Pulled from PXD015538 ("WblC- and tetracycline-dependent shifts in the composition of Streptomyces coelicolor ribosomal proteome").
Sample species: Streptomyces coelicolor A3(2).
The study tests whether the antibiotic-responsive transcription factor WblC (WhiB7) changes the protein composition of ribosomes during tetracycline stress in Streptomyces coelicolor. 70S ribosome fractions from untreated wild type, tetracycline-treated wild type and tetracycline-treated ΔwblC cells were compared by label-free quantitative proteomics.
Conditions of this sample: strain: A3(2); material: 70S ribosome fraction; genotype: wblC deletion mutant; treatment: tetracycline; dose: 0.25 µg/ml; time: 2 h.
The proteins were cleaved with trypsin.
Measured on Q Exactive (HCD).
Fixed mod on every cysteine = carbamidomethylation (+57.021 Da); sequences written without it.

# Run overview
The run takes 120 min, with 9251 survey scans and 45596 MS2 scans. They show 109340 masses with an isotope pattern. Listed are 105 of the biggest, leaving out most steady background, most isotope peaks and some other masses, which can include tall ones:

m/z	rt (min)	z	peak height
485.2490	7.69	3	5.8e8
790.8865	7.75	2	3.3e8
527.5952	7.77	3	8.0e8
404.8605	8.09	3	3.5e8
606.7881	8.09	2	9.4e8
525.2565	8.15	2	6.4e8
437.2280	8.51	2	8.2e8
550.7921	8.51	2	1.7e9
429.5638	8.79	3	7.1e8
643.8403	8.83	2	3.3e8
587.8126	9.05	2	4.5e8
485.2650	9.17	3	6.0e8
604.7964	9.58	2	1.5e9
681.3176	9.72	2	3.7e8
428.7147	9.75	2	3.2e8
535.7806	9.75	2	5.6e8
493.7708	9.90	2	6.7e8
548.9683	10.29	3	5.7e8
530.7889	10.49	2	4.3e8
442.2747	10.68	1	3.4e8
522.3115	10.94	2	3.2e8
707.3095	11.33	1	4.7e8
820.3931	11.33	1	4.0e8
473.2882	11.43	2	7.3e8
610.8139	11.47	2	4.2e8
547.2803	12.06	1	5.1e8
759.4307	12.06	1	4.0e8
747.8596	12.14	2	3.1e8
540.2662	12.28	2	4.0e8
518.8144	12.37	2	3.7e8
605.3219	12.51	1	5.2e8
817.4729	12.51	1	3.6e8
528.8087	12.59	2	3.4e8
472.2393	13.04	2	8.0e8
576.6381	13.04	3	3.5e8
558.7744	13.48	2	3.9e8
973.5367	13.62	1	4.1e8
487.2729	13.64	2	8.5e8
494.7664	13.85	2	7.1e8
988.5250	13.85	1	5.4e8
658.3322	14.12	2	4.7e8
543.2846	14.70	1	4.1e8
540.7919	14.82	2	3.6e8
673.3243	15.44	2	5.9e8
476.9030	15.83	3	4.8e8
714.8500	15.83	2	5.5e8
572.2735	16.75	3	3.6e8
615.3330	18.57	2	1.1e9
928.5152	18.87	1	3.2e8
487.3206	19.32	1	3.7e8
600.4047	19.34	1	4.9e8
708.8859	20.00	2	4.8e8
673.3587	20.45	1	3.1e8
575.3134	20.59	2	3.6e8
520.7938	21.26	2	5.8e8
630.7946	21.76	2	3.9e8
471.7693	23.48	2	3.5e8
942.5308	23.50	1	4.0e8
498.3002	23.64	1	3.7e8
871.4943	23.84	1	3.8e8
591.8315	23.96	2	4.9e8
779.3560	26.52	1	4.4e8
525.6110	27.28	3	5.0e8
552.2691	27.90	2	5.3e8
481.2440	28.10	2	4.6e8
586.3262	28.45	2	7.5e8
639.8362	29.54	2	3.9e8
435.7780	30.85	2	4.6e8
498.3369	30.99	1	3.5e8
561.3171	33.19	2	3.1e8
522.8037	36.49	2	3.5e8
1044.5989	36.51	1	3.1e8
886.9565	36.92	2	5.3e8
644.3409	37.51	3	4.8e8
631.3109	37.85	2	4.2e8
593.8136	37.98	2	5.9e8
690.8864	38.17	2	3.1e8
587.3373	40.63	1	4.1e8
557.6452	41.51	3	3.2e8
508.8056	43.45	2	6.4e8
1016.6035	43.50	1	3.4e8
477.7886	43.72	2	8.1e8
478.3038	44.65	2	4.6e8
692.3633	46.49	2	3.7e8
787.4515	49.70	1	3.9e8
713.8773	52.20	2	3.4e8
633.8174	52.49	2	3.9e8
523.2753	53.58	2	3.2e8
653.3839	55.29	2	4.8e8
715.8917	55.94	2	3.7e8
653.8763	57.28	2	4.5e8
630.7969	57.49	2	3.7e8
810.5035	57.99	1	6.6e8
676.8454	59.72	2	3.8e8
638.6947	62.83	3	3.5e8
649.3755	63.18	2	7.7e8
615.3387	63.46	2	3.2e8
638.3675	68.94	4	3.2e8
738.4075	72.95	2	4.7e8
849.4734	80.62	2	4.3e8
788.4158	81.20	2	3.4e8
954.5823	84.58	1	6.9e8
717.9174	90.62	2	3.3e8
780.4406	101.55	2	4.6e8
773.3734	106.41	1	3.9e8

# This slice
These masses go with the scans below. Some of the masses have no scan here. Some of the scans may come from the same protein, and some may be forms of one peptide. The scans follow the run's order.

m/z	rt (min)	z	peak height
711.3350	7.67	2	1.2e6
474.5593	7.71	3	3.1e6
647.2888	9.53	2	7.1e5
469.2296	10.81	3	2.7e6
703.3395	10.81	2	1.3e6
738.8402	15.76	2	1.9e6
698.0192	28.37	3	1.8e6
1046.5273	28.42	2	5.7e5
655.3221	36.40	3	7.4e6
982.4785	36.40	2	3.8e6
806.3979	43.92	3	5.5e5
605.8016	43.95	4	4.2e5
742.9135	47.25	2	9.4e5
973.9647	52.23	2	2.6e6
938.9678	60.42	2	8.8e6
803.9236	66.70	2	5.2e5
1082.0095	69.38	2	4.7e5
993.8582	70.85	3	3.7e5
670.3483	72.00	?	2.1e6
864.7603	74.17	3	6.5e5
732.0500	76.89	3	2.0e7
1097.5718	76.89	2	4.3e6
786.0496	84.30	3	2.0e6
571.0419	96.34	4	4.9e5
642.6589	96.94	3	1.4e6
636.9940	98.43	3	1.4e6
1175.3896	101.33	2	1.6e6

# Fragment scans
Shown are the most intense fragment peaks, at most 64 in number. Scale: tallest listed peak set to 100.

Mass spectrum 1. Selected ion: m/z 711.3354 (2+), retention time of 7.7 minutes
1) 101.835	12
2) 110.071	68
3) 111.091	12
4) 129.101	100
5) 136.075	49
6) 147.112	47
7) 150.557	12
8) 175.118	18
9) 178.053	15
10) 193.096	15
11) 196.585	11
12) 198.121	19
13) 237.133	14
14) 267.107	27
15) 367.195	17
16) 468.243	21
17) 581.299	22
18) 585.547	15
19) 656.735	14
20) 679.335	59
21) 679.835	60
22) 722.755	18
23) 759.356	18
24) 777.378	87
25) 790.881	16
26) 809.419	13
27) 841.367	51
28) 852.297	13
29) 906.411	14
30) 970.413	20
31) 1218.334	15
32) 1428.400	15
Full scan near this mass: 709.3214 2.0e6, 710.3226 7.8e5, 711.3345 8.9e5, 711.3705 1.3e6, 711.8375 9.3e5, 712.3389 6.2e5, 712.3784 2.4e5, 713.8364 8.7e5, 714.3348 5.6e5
Call: KSVHEPM[Oxidation]ETGYK - 90%
From: ATP synthase subunit alpha (atpA, Q9K4D5)
Fragment assignments: 110.071 -> imm. H; 129.101 -> y1-H2O; 136.075 -> imm. Y; 147.112 -> y1; 198.121 -> b2-H2O; 367.195 -> y3; 468.243 -> y4; 581.299 -> b5; 679.335 -> precursor-CH4SO++; 679.835 -> precursor-CH4SO++ 13C; 777.378 -> y7-CH4SO; 841.367 -> y7; 906.411 -> y8-CH4SO; 970.413 -> y8

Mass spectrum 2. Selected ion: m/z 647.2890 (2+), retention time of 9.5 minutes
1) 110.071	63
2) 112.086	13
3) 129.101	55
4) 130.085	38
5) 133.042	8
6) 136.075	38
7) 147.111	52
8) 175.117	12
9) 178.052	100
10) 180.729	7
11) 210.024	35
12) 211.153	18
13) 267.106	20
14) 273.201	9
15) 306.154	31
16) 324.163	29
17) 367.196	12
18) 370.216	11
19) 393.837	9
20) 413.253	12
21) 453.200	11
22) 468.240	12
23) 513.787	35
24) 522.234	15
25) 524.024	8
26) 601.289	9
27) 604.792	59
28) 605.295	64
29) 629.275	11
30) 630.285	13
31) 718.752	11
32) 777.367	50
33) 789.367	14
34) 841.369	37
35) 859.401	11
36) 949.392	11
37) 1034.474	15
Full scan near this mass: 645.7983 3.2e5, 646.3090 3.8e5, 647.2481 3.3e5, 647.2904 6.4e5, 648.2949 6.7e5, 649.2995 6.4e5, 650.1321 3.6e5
Compared with scan 1, the neutral mass is about 128.09 Da lighter. The peaks in common include that scan's y1, y3, y4 and y7.
Call: SVHEPM[Oxidation]ETGYK - 99%
From: ATP synthase subunit alpha (atpA, Q9K4D5)
Fragment assignments: 110.071 -> imm. H; 129.101 -> y1-H2O; 130.085 -> y1-NH3; 136.075 -> imm. Y; 147.111 -> y1; 306.154 -> b3-H2O; 324.163 -> b3; 367.196 -> y3; 468.240 -> y4; 777.367 -> y7-CH4SO; 841.369 -> y7

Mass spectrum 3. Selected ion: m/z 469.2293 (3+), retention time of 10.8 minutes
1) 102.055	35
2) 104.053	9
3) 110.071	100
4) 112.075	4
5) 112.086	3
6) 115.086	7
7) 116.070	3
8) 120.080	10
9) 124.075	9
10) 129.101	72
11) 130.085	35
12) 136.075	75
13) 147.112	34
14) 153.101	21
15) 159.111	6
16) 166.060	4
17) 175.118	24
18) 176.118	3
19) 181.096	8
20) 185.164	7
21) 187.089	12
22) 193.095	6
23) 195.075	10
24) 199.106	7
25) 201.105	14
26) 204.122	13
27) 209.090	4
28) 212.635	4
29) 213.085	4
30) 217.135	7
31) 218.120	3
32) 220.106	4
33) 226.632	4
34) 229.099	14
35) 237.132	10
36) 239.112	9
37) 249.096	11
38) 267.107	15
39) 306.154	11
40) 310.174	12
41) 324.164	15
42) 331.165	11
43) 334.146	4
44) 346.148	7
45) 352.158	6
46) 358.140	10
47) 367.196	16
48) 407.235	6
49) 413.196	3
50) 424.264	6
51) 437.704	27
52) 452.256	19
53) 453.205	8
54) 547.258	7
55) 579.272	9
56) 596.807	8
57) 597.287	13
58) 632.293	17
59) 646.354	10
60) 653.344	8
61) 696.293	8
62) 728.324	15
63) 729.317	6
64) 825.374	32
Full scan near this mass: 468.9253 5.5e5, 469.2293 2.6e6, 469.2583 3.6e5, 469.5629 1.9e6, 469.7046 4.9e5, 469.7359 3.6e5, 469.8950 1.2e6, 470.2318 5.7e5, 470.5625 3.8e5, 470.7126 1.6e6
Against scan 1, the neutral mass is about 15.99 Da lighter. Recurring here: scan 1's y1 and y3. Moved by the same mass: scan 1's y7 to 825.374.
Call: KSVHEPMETGYK - 99%
From: ATP synthase subunit alpha (atpA, Q9K4D5)
Fragment assignments: 102.055 -> imm. E; 104.053 -> imm. M; 110.071 -> imm. H; 129.101 -> y1-H2O; 130.085 -> y1-NH3; 136.075 -> imm. Y; 147.112 -> y1; 199.106 -> b2-NH3; 201.105 -> int(PM-CO); 218.120 -> b4-NH3++; 226.632 -> b4++; 229.099 -> int(PM); 237.132 -> int(VH); 239.112 -> int(HE-CO); 249.096 -> int(HE-H2O); 267.107 -> int(HE); 306.154 -> int(SVH-H2O); 310.174 -> y2; 324.164 -> int(SVH); 331.165 -> b6-NH3++; 358.140 -> int(EPM); 367.196 -> y3; 413.196 -> y7++; 424.264 -> a4; 452.256 -> b4; 453.205 -> int(SVHE); 579.272 -> y5-H2O; 597.287 -> y5; 728.324 -> y6; 825.374 -> y7

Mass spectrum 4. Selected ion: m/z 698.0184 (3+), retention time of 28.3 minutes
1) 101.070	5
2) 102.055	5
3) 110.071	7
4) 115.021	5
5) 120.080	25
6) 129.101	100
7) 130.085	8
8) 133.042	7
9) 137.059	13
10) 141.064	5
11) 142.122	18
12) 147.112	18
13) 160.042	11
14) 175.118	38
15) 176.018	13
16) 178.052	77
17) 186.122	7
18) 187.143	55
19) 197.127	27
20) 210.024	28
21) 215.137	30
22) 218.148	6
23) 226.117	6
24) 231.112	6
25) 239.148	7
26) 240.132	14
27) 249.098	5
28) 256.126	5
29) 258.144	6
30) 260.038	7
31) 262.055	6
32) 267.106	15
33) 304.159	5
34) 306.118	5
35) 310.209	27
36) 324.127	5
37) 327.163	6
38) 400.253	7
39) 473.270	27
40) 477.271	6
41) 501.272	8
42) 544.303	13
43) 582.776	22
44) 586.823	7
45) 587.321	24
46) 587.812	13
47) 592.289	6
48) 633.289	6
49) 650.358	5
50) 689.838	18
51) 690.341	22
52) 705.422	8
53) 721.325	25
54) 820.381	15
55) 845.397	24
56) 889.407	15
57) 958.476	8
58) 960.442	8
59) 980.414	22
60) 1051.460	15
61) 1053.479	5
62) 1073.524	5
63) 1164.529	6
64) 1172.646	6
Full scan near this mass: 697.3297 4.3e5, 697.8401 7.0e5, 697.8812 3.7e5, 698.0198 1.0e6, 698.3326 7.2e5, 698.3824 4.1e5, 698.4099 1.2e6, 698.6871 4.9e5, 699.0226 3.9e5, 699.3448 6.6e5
Call: KQFETSDGKLLGEDAPSAAK - 90%
From: ATP synthase subunit alpha (atpA, Q9K4D5)
Fragment assignments: 101.070 -> imm. Q; 102.055 -> imm. E; 120.080 -> b2-H2O++; 129.101 -> y1-H2O; 130.085 -> y1-NH3; 147.112 -> y1; 218.148 -> y2; 239.148 -> b2-H2O; 240.132 -> b2-NH3; 473.270 -> y5; 544.303 -> y6; 845.397 -> y9; 958.476 -> y10

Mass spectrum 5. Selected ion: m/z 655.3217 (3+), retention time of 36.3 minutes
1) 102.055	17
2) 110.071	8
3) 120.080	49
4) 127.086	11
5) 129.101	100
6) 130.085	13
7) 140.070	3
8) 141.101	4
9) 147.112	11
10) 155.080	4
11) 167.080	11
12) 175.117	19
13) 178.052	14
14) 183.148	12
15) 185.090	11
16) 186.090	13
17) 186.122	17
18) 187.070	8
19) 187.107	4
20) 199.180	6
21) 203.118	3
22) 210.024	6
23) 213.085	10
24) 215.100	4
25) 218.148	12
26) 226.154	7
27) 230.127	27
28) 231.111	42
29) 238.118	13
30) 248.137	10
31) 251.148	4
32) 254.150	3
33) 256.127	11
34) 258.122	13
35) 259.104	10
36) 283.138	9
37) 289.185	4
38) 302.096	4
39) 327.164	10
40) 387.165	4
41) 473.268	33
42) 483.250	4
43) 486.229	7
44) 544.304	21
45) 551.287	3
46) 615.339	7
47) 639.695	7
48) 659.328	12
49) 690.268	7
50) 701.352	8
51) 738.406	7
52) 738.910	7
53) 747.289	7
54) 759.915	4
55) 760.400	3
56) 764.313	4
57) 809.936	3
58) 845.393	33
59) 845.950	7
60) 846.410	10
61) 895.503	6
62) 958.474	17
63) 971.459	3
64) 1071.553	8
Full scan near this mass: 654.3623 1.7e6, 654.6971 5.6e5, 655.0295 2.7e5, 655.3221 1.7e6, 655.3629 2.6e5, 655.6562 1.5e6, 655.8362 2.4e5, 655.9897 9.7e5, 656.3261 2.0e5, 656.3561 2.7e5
Relative to scan 4, the neutral mass is about 128.09 Da lighter. Recurring here: scan 4's y1, y2, y5, y6, y9 and y10.
Call: QFETSDGKLLGEDAPSAAK - 99%
From: ATP synthase subunit alpha (atpA, Q9K4D5)
Fragment assignments: 102.055 -> imm. E; 120.080 -> imm. F; 129.101 -> y1-H2O; 130.085 -> y1-NH3; 147.112 -> y1; 218.148 -> y2; 238.118 -> int(APS-H2O); 248.137 -> a2; 256.127 -> int(APS); 258.122 -> b2-H2O; 259.104 -> b2-NH3; 289.185 -> y3; 302.096 -> int(GED); 327.164 -> int(APSA); 387.165 -> b3-H2O; 473.268 -> y5; 544.304 -> y6; 659.328 -> y7; 690.268 -> b6-H2O; 747.289 -> b7-H2O; 845.393 -> y9; 958.474 -> y10; 1071.553 -> y11

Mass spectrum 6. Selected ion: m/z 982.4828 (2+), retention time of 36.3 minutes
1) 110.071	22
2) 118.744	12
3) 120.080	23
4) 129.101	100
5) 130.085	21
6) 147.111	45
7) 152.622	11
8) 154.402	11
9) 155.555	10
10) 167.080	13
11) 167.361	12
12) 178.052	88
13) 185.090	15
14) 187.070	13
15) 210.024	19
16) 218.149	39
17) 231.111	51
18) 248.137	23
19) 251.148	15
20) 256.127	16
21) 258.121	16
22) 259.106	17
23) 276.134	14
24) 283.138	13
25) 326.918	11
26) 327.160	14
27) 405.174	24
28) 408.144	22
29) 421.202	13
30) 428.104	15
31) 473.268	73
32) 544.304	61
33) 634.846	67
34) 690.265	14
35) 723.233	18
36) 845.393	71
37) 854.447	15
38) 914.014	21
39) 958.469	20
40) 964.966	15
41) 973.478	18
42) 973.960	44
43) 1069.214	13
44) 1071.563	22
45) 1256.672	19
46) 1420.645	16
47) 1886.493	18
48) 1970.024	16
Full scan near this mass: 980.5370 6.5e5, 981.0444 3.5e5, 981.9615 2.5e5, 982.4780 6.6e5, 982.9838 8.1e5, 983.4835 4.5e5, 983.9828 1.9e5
Same neutral mass as scan 5, in a different charge state and at about the same time. Recurring here: scan 5's y1, y2, y5, y6, y9, y10 and y11.
Call: QFETSDGKLLGEDAPSAAK - 99%
From: ATP synthase subunit alpha (atpA, Q9K4D5)
Fragment assignments: 120.080 -> imm. F; 129.101 -> y1-H2O; 130.085 -> y1-NH3; 147.111 -> y1; 167.080 -> int(PS-H2O); 185.090 -> int(PS); 187.070 -> int(GE); 218.149 -> y2; 248.137 -> a2; 256.127 -> int(APS); 258.121 -> b2-H2O; 259.106 -> b2-NH3; 276.134 -> b2; 405.174 -> b3; 473.268 -> y5; 544.304 -> y6; 690.265 -> b6-H2O; 845.393 -> y9; 958.469 -> y10; 973.478 -> precursor-H2O++; 973.960 -> precursor-NH3++; 1071.563 -> y11; 1256.672 -> y13; 1420.645 -> b13

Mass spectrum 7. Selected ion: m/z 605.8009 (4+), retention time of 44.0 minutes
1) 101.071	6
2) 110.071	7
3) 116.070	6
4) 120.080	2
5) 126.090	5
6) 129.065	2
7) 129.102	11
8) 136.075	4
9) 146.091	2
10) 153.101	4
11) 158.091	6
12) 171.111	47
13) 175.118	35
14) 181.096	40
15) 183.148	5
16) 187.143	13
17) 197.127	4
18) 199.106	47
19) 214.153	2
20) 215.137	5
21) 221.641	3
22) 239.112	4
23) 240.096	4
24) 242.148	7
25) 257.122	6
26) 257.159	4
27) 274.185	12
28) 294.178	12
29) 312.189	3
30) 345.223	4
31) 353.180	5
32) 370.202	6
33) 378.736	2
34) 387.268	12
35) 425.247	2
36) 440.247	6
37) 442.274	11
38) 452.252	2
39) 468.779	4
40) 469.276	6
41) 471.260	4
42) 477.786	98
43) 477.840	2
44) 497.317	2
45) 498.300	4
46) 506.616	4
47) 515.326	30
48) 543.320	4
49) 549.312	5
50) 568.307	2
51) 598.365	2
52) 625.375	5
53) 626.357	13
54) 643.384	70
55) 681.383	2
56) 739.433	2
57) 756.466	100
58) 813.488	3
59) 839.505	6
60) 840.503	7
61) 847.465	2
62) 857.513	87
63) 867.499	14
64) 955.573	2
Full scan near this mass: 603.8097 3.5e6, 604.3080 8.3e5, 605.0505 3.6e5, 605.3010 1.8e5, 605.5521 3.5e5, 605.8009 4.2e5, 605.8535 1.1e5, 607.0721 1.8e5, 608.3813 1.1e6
Call: KSVHEPMETGYKAVDAMTPIGR selected as M+3 - 45%; something unlisted - 55%
From: ATP synthase subunit alpha (atpA, Q9K4D5), if the peptide is right
Fragment assignments: 110.071 -> imm. H; 136.075 -> imm. Y; 158.091 -> y1-NH3; 175.118 -> y1; 199.106 -> b2-NH3; 221.641 -> y4++; 345.223 -> y3; 425.247 -> y4-NH3; 442.274 -> y4; 543.320 -> y5

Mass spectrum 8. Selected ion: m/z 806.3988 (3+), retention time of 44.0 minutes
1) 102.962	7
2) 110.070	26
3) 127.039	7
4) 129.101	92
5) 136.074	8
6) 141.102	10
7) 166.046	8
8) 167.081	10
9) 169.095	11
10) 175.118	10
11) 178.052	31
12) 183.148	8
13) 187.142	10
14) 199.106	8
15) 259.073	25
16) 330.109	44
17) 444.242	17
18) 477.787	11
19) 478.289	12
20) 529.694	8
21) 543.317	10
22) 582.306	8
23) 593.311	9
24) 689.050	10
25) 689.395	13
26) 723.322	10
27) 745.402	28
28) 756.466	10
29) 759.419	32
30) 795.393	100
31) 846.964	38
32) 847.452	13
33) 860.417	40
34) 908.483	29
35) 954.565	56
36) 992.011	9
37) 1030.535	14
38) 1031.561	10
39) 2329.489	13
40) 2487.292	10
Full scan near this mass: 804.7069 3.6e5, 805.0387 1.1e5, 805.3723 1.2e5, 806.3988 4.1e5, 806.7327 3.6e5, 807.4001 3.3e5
Call: KSVHEPMETGYKAVDAMTPIGR - 60%; something unlisted - 40%
From: ATP synthase subunit alpha (atpA, Q9K4D5), if the peptide is right
Fragment assignments: 110.070 -> imm. H; 136.074 -> imm. Y; 175.118 -> y1; 199.106 -> b2-NH3; 543.317 -> y5; 745.402 -> y7; 860.417 -> y8; 1030.535 -> y10

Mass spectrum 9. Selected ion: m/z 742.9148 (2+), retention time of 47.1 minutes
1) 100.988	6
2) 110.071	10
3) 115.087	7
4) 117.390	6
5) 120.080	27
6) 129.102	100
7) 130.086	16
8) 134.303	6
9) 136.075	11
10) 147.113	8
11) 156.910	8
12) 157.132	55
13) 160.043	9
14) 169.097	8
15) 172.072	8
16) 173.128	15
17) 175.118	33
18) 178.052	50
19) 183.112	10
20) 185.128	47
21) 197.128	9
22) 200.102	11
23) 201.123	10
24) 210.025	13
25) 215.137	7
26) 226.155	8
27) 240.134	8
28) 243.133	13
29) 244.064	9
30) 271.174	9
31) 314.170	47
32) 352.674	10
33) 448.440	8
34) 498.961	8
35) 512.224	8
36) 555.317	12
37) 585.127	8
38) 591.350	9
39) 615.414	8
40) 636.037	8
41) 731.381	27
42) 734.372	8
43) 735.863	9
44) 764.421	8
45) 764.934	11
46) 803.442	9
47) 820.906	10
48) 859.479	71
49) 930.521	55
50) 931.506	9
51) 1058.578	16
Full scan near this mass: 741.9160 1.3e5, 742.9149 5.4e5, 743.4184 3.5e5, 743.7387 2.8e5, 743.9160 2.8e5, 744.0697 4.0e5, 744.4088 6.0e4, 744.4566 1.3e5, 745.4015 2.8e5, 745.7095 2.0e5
Call: ALELQAPTVMQRK - 99%
From: ATP synthase subunit alpha (atpA, Q9K4D5)
Fragment assignments: 129.102 -> y1-H2O; 130.086 -> y1-NH3; 147.113 -> y1; 157.132 -> a2; 185.128 -> b2; 314.170 -> b3; 555.317 -> b5; 859.479 -> y7; 930.521 -> y8; 1058.578 -> y9

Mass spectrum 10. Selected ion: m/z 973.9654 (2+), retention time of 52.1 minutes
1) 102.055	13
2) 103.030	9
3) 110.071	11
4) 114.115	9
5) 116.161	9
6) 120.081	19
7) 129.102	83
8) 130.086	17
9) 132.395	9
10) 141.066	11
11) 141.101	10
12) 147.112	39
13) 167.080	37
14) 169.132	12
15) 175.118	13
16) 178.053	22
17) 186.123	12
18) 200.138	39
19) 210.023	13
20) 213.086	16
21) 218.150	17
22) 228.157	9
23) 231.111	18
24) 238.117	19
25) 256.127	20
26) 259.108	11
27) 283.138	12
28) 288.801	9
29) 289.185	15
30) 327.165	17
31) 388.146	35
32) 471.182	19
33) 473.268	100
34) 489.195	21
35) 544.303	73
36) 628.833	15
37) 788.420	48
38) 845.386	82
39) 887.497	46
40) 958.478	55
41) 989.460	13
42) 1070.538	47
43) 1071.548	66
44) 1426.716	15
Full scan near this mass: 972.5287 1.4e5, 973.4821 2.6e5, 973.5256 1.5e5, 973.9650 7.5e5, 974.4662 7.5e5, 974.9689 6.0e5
Against scan 5, the neutral mass is about 17.03 Da lighter. The peaks in common include scan 5's y1, y2, y3, y5, y6, y9, y10 and y11.
Call: [Gln->pyro-Glu]-QFETSDGKLLGEDAPSAAK - 99%
From: ATP synthase subunit alpha (atpA, Q9K4D5)
Fragment assignments: 102.055 -> imm. E; 120.081 -> imm. F; 129.102 -> y1-H2O; 130.086 -> y1-NH3; 147.112 -> y1; 186.123 -> int(GK); 200.138 -> y2-H2O; 218.150 -> y2; 231.111 -> a2; 238.117 -> int(APS-H2O); 256.127 -> int(APS); 259.108 -> b2; 289.185 -> y3; 327.165 -> int(APSA); 388.146 -> b3; 471.182 -> b4-H2O; 473.268 -> y5; 489.195 -> b4; 544.303 -> y6; 628.833 -> y13++; 845.386 -> y9; 958.478 -> y10; 989.460 -> b9; 1071.548 -> y11

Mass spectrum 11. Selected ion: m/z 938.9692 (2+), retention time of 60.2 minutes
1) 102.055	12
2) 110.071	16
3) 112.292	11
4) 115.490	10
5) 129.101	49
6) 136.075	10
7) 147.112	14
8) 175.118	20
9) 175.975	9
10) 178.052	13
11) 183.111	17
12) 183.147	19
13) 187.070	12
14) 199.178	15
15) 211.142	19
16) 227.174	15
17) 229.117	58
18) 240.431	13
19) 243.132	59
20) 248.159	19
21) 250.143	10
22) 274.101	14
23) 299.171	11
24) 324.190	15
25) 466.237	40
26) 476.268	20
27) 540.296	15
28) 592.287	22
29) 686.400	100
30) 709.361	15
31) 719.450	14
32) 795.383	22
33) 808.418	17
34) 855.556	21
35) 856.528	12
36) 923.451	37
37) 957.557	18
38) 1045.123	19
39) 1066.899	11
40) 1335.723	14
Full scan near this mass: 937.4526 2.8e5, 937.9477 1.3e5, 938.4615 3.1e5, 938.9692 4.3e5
Call: LSDAEGAGSMTGLPIVETK selected as M+1 - 90%
From: ATP synthase subunit alpha (atpA, Q9K4D5)
Fragment assignments: 102.055 -> imm. E; 129.101 -> y1-H2O; 147.112 -> y1; 183.111 -> b2-H2O; 248.159 -> y2; 274.101 -> int(SDA); 476.268 -> y4; 540.296 -> int(PIVET); 686.400 -> y6; 957.557 -> y9

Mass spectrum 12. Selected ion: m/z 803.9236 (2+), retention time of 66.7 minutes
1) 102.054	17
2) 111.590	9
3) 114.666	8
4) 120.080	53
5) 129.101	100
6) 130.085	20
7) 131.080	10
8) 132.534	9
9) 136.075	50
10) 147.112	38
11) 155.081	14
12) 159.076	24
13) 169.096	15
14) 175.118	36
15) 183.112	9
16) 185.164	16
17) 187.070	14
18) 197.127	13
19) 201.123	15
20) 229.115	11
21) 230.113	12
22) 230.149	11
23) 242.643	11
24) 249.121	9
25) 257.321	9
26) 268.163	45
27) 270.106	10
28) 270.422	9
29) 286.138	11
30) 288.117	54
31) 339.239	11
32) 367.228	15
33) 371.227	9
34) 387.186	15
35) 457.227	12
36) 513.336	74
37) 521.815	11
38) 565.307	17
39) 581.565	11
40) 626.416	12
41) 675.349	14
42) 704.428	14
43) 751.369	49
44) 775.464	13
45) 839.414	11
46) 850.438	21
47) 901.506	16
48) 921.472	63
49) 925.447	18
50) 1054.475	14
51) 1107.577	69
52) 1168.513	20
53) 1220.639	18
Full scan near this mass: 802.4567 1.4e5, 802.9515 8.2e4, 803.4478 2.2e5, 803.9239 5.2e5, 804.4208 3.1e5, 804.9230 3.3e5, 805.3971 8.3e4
Call: TGEVLSVAVGEGYLGR - 99%
From: ATP synthase subunit alpha (atpA, Q9K4D5)
Fragment assignments: 102.054 -> imm. E; 131.080 -> a2; 136.075 -> imm. Y; 159.076 -> b2; 175.118 -> y1; 270.106 -> b3-H2O; 286.138 -> int(GEV); 288.117 -> b3; 371.227 -> int(LSVA); 387.186 -> b4; 565.307 -> y5; 751.369 -> y7; 850.438 -> y8; 921.472 -> y9; 1107.577 -> y11

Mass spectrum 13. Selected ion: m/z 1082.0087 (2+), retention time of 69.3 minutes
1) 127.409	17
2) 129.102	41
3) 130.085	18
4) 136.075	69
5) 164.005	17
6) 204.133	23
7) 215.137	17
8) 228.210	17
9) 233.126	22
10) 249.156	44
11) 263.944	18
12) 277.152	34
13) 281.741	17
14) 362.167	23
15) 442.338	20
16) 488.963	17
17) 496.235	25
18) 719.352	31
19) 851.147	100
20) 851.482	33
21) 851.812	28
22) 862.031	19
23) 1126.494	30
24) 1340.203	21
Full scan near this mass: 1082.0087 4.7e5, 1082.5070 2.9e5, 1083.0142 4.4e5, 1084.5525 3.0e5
Call: YLAPYTGSAIGQQWMYEGK - 60%; something unlisted - 40%
From: ATP synthase subunit alpha (atpA, Q9K4D5), if the peptide is right
Fragment assignments: 129.102 -> y1-H2O; 130.085 -> y1-NH3; 136.075 -> imm. Y; 204.133 -> y2; 249.156 -> a2; 277.152 -> b2; 496.235 -> y4; 1126.494 -> y9

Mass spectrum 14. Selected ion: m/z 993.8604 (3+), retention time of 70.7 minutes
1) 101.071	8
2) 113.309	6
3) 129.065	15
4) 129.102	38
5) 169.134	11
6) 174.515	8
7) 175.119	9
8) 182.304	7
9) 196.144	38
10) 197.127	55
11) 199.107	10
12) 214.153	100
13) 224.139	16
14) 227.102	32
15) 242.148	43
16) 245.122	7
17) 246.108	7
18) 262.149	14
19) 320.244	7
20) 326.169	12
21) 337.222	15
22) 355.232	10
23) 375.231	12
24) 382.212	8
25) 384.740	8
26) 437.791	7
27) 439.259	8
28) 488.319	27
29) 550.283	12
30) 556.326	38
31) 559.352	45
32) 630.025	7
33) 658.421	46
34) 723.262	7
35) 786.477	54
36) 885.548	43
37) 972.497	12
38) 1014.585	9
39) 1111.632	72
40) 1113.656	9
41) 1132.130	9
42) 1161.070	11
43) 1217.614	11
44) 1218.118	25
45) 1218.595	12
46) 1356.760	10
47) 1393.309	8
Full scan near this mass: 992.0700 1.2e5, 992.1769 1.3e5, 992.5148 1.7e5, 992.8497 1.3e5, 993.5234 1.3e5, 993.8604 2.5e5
Call: unknown

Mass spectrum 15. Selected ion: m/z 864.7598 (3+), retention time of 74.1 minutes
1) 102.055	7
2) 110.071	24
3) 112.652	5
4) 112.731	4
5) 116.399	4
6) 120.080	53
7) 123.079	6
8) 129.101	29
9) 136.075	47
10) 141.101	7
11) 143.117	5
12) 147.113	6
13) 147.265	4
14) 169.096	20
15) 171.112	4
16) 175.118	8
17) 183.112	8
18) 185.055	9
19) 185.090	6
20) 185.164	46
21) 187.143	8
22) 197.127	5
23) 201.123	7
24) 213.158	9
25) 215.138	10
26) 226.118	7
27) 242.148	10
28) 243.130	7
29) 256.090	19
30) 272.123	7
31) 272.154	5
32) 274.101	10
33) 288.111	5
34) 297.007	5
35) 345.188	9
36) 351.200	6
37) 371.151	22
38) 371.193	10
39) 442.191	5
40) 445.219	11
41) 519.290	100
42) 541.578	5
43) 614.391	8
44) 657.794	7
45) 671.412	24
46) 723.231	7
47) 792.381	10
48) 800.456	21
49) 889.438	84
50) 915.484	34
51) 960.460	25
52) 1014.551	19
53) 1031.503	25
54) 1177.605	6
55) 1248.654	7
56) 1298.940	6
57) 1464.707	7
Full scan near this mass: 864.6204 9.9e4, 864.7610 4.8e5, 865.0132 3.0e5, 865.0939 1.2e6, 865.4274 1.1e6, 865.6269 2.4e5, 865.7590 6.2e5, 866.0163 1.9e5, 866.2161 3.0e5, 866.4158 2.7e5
Call: GALEENGALEYTTIVAAPASDPAGFK - 90%
From: ATP synthase subunit alpha (atpA, Q9K4D5)
Fragment assignments: 102.055 -> imm. E; 120.080 -> imm. F; 129.101 -> y1-H2O; 136.075 -> imm. Y; 141.101 -> int(AP-CO); 143.117 -> int(VA-CO); 147.113 -> y1; 169.096 -> int(AP); 171.112 -> int(VA); 185.164 -> int(IV-CO); 187.143 -> int(TI-CO); 197.127 -> int(TI-H2O); 213.158 -> int(IV); 215.138 -> int(TI); 226.118 -> int(PAG); 242.148 -> b3; 243.130 -> int(LE); 256.090 -> int(ASD-H2O); 274.101 -> int(ASD); 351.200 -> y3; 371.151 -> int(PASD); 371.193 -> b4; 445.219 -> y9++; 519.290 -> y5; 792.381 -> y8; 889.438 -> y9; 960.460 -> y10; 1031.503 -> y11

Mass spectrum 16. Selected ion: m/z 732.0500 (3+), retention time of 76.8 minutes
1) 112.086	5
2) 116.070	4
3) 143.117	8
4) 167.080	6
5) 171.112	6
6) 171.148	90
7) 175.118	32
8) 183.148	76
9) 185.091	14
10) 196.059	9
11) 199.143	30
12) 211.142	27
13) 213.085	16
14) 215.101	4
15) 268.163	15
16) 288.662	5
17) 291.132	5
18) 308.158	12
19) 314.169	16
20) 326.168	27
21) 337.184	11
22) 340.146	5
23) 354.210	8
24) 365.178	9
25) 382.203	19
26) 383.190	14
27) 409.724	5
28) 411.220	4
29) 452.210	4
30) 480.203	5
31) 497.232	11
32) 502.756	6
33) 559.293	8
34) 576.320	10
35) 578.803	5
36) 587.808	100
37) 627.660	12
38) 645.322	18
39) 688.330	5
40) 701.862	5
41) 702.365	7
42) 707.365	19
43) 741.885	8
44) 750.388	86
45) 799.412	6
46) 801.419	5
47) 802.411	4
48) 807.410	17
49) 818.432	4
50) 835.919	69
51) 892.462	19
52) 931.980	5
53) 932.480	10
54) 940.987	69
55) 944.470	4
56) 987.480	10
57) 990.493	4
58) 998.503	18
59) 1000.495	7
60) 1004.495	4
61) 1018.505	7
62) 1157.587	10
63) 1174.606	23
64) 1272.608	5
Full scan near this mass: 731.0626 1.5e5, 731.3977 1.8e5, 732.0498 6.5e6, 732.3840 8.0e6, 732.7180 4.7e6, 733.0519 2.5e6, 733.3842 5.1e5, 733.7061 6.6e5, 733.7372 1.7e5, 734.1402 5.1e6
Call: VVDPLGNPIDGLGEIETSGRR - 99%
From: ATP synthase subunit alpha (atpA, Q9K4D5)
Fragment assignments: 112.086 -> imm. R-NH3; 143.117 -> int(LG-CO); 171.112 -> int(LG); 171.148 -> a2; 175.118 -> y1; 183.148 -> int(PL-CO); 185.091 -> int(DP-CO); 199.143 -> b2; 211.142 -> int(PL); 213.085 -> int(DP); 215.101 -> int(VD); 268.163 -> int(PLG); 288.662 -> y5++; 314.169 -> b3; 326.168 -> int(DPL); 382.203 -> int(PLGN); 383.190 -> int(DPLG); 409.724 -> y7++; 411.220 -> b4; 502.756 -> y9++; 559.293 -> y10++; 576.320 -> y5; 578.803 -> y11-H2O++; 587.808 -> y11++; 627.660 -> y18+++; 645.322 -> y12++; 688.330 -> y6-NH3; 701.862 -> y13++; 702.365 -> y13++ 13C; 750.388 -> y14++; 801.419 -> y7-NH3; 807.410 -> y15++; 835.919 -> y16++; 892.462 -> y17++; 931.980 -> y18-H2O++; 932.480 -> y18-NH3++; 940.987 -> y18++; 987.480 -> y9-NH3; 998.503 -> y19++; 1004.495 -> y9; 1157.587 -> y11-NH3; 1174.606 -> y11; 1272.608 -> y12-NH3

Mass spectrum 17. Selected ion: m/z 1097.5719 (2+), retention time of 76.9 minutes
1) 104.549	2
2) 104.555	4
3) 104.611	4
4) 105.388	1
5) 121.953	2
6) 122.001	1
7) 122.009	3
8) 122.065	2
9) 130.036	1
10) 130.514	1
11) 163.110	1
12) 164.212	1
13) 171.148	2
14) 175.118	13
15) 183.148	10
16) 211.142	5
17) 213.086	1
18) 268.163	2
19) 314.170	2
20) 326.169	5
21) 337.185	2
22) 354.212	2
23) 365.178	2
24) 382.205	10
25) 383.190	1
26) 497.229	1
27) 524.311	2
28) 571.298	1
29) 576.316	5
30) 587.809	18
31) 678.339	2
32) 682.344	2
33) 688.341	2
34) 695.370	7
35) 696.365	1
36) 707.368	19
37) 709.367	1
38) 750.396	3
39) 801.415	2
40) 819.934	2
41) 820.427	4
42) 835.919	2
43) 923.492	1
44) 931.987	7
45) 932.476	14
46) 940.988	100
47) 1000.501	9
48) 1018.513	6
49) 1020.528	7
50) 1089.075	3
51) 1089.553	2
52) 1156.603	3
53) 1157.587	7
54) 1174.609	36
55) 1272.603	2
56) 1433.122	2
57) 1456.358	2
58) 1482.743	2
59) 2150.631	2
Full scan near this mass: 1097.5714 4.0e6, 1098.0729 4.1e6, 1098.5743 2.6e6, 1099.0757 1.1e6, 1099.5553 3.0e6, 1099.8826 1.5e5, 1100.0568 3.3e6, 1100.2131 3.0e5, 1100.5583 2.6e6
Same neutral mass as scan 16, in a different charge state and at about the same time. Shared peaks include scan 16's b3, y1, y5, y11, y11++, y14++, y16++ and y18++.
Call: VVDPLGNPIDGLGEIETSGRR - 90%
From: ATP synthase subunit alpha (atpA, Q9K4D5)
Fragment assignments: 171.148 -> a2; 175.118 -> y1; 183.148 -> int(PL-CO); 211.142 -> int(PL); 213.086 -> int(DP); 268.163 -> int(PLG); 314.170 -> b3; 326.169 -> int(DPL); 382.205 -> int(PLGN); 383.190 -> int(DPLG); 524.311 -> b5; 576.316 -> y5; 587.809 -> y11++; 678.339 -> b7-NH3; 688.341 -> y6-NH3; 695.370 -> b7; 750.396 -> y14++; 801.415 -> y7-NH3; 835.919 -> y16++; 931.987 -> y18-H2O++; 932.476 -> y18-NH3++; 940.988 -> y18++; 1020.528 -> b10; 1156.603 -> y11-H2O; 1157.587 -> y11-NH3; 1174.609 -> y11; 1272.603 -> y12-NH3; 1482.743 -> y14-NH3

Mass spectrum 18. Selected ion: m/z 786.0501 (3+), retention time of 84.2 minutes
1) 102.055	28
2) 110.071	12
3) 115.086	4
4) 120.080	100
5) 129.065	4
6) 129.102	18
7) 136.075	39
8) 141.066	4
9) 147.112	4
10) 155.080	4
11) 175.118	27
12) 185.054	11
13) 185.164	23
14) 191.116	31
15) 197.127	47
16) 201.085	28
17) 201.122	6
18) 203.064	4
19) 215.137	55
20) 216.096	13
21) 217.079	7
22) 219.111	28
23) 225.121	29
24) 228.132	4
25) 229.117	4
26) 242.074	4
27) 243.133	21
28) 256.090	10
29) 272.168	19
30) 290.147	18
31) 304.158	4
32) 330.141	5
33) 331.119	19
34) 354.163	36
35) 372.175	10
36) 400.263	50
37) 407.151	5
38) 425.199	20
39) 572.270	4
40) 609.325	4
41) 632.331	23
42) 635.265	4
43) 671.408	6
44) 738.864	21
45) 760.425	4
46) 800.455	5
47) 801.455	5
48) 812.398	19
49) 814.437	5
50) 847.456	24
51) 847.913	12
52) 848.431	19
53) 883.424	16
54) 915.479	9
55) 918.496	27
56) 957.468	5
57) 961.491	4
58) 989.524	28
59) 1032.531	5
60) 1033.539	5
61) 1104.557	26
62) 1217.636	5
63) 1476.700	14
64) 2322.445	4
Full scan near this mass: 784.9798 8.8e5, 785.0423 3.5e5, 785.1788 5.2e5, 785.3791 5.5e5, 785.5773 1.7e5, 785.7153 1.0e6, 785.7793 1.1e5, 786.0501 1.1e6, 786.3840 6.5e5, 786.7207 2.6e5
Call: ELEAFAAFGSDLDAASKSQLER selected as M+1 - 99%
From: ATP synthase subunit alpha (atpA, Q9K4D5)
Fragment assignments: 102.055 -> a1; 120.080 -> imm. F; 175.118 -> y1; 185.054 -> int(SD-H2O); 191.116 -> int(AF-CO); 201.085 -> int(EA); 201.122 -> int(DL-CO); 203.064 -> int(SD); 215.137 -> a2; 216.096 -> int(SQ); 219.111 -> int(AF); 225.121 -> b2-H2O; 229.117 -> int(DL); 243.133 -> b2; 290.147 -> int(AFA); 304.158 -> y2; 354.163 -> b3-H2O; 372.175 -> b3; 407.151 -> int(FGSD); 425.199 -> b4-H2O; 572.270 -> b5-H2O; 609.325 -> y11++; 632.331 -> y5; 738.864 -> y14++; 760.425 -> y6; 812.398 -> y15++; 847.456 -> y7; 847.913 -> y16++; 883.424 -> y17++; 918.496 -> y8; 989.524 -> y9; 1104.557 -> y10; 1217.636 -> y11; 1476.700 -> y14

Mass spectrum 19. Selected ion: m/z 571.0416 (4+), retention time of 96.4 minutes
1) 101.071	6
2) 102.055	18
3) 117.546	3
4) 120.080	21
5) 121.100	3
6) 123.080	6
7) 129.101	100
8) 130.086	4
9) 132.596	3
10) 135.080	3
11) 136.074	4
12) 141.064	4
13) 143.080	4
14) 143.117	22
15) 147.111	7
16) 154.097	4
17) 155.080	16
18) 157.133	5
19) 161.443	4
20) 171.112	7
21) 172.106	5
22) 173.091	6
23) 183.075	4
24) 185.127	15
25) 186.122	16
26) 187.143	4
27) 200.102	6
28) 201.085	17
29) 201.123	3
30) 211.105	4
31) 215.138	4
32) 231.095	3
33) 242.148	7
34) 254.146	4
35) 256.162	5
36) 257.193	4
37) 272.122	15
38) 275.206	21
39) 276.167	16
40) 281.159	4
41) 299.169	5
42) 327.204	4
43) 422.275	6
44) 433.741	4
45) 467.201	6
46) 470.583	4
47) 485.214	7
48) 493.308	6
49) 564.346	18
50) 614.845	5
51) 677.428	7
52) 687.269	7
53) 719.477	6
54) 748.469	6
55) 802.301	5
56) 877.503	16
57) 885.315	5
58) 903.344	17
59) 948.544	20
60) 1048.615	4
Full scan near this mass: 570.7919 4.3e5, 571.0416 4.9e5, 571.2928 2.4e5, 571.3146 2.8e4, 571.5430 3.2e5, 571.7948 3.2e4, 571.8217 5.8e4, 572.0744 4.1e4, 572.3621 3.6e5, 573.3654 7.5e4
Call: EGGKMSDDTLQAVAEAIAAFKK selected as M+1 - 90%
From: ATP synthase subunit alpha (atpA, Q9K4D5)
Fragment assignments: 101.071 -> imm. Q; 102.055 -> a1; 120.080 -> imm. F; 129.101 -> y1-H2O; 130.086 -> y1-NH3; 147.111 -> y1; 242.148 -> int(AVA); 256.162 -> int(AIA); 257.193 -> y2-H2O; 272.122 -> int(AEA); 275.206 -> y2; 299.169 -> int(QAV); 422.275 -> y3; 485.214 -> b5-H2O; 493.308 -> y4; 564.346 -> y5; 614.845 -> y12-H2O++; 677.428 -> y6; 687.269 -> b7-H2O; 748.469 -> y7; 802.301 -> b8-H2O; 877.503 -> y8; 903.344 -> b9-H2O; 948.544 -> y9

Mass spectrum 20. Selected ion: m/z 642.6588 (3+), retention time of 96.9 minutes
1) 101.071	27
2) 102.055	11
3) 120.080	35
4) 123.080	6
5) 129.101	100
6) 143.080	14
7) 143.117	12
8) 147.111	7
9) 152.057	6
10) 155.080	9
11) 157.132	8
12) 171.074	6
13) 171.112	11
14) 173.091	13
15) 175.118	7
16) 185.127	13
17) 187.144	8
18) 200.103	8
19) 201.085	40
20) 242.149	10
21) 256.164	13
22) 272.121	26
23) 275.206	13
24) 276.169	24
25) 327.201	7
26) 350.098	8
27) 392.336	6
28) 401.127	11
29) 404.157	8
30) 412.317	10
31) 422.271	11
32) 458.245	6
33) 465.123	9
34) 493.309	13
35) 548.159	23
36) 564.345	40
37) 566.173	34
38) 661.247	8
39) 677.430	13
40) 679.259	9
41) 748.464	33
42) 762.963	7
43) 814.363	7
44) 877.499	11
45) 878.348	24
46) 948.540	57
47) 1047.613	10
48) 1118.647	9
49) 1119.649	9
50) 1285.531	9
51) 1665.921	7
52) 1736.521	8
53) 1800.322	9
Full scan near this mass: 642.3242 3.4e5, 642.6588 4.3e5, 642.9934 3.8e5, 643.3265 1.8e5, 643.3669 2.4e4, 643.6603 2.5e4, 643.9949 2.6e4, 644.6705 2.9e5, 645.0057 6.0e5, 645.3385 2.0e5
Call: M[Oxidation]SDDTLQAVAEAIAAFKK selected as M+1 - 99%
From: ATP synthase subunit alpha (atpA, Q9K4D5)
Fragment assignments: 101.071 -> imm. Q; 102.055 -> imm. E; 120.080 -> imm. F; 129.101 -> y1-H2O; 143.080 -> int(AA); 143.117 -> int(AV-CO); 147.111 -> y1; 157.132 -> int(AI-CO); 171.074 -> b2-CH4SO; 171.112 -> int(AV); 173.091 -> int(AE-CO); 185.127 -> int(AI); 200.103 -> int(QA); 201.085 -> int(AE); 242.149 -> int(LQ); 256.164 -> int(AIA); 272.121 -> int(AEA); 275.206 -> y2; 276.169 -> int(FK); 327.201 -> int(AIAA); 350.098 -> b3; 401.127 -> b4-CH4SO; 422.271 -> y3; 465.123 -> b4; 493.309 -> y4; 548.159 -> b5-H2O; 564.345 -> y5; 566.173 -> b5; 661.247 -> b6-H2O; 677.430 -> y6; 679.259 -> b6; 748.464 -> y7; 877.499 -> y8; 878.348 -> b8; 948.540 -> y9; 1047.613 -> y10; 1118.647 -> y11; 1119.649 -> y11 13C

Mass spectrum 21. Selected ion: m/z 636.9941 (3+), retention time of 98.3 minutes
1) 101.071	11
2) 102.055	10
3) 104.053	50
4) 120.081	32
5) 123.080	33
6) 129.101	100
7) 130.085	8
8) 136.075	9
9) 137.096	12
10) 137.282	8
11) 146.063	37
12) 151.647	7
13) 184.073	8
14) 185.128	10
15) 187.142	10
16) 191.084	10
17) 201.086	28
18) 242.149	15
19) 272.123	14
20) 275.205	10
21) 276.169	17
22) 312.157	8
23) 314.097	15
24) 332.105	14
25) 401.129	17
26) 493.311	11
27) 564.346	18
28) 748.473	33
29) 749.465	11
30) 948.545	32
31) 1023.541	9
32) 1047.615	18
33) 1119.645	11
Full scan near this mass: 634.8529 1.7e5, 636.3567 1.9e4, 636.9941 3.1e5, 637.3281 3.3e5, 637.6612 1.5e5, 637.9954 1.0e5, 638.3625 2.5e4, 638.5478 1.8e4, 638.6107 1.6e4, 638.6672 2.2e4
Call: MSDDTLQAVAEAIAAFKK - 90%
From: ATP synthase subunit alpha (atpA, Q9K4D5)
Fragment assignments: 101.071 -> imm. Q; 102.055 -> imm. E; 104.053 -> imm. M; 120.081 -> imm. F; 129.101 -> y1-H2O; 130.085 -> y1-NH3; 191.084 -> a2; 242.149 -> int(AVA); 272.123 -> int(AEA); 275.205 -> y2; 314.097 -> int(DDT-H2O); 332.105 -> int(DDT); 493.311 -> y4; 564.346 -> y5; 748.473 -> y7; 948.545 -> y9; 1047.615 -> y10

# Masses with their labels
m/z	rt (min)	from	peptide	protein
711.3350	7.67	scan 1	KSVHEPM[Oxidation]ETGYK	atpA
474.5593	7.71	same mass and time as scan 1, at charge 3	KSVHEPM[Oxidation]ETGYK	atpA
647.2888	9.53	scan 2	SVHEPM[Oxidation]ETGYK	atpA
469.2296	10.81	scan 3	KSVHEPMETGYK	atpA
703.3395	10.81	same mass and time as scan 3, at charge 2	KSVHEPMETGYK	atpA
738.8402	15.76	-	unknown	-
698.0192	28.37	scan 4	KQFETSDGKLLGEDAPSAAK	atpA
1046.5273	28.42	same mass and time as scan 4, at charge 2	KQFETSDGKLLGEDAPSAAK	atpA
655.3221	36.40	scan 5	QFETSDGKLLGEDAPSAAK	atpA
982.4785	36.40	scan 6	QFETSDGKLLGEDAPSAAK	atpA
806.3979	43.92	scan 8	KSVHEPMETGYKAVDAMTPIGR (uncertain)	atpA, if the peptide is right
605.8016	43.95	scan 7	KSVHEPMETGYKAVDAMTPIGR selected as M+3 (only a guess)	atpA, if the peptide is right
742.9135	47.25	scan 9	ALELQAPTVMQRK	atpA
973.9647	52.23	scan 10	[Gln->pyro-Glu]-QFETSDGKLLGEDAPSAAK	atpA
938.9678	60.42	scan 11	LSDAEGAGSMTGLPIVETK selected as M+1	atpA
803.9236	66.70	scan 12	TGEVLSVAVGEGYLGR	atpA
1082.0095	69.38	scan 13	YLAPYTGSAIGQQWMYEGK (uncertain)	atpA, if the peptide is right
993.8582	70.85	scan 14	unknown	-
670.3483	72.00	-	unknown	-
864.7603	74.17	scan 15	GALEENGALEYTTIVAAPASDPAGFK	atpA
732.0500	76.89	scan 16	VVDPLGNPIDGLGEIETSGRR	atpA
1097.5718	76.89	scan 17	VVDPLGNPIDGLGEIETSGRR	atpA
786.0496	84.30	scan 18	ELEAFAAFGSDLDAASKSQLER selected as M+1	atpA
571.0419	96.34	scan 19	EGGKMSDDTLQAVAEAIAAFKK selected as M+1	atpA
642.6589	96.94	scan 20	M[Oxidation]SDDTLQAVAEAIAAFKK selected as M+1	atpA
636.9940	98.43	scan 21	MSDDTLQAVAEAIAAFKK	atpA
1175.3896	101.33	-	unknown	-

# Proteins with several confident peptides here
- Scans 1, 2, 3, 4, 5, 6, 9, 10, 11, 12, 15, 16, 17, 18, 19, 20 and 21: 12 peptides of ATP synthase subunit alpha (atpA, Q9K4D5). These scans cover residues 95-155, 222-247, 316-334, 403-424 and 489-529 of its 529 residues. Scans 7, 8 and 13 may belong here too.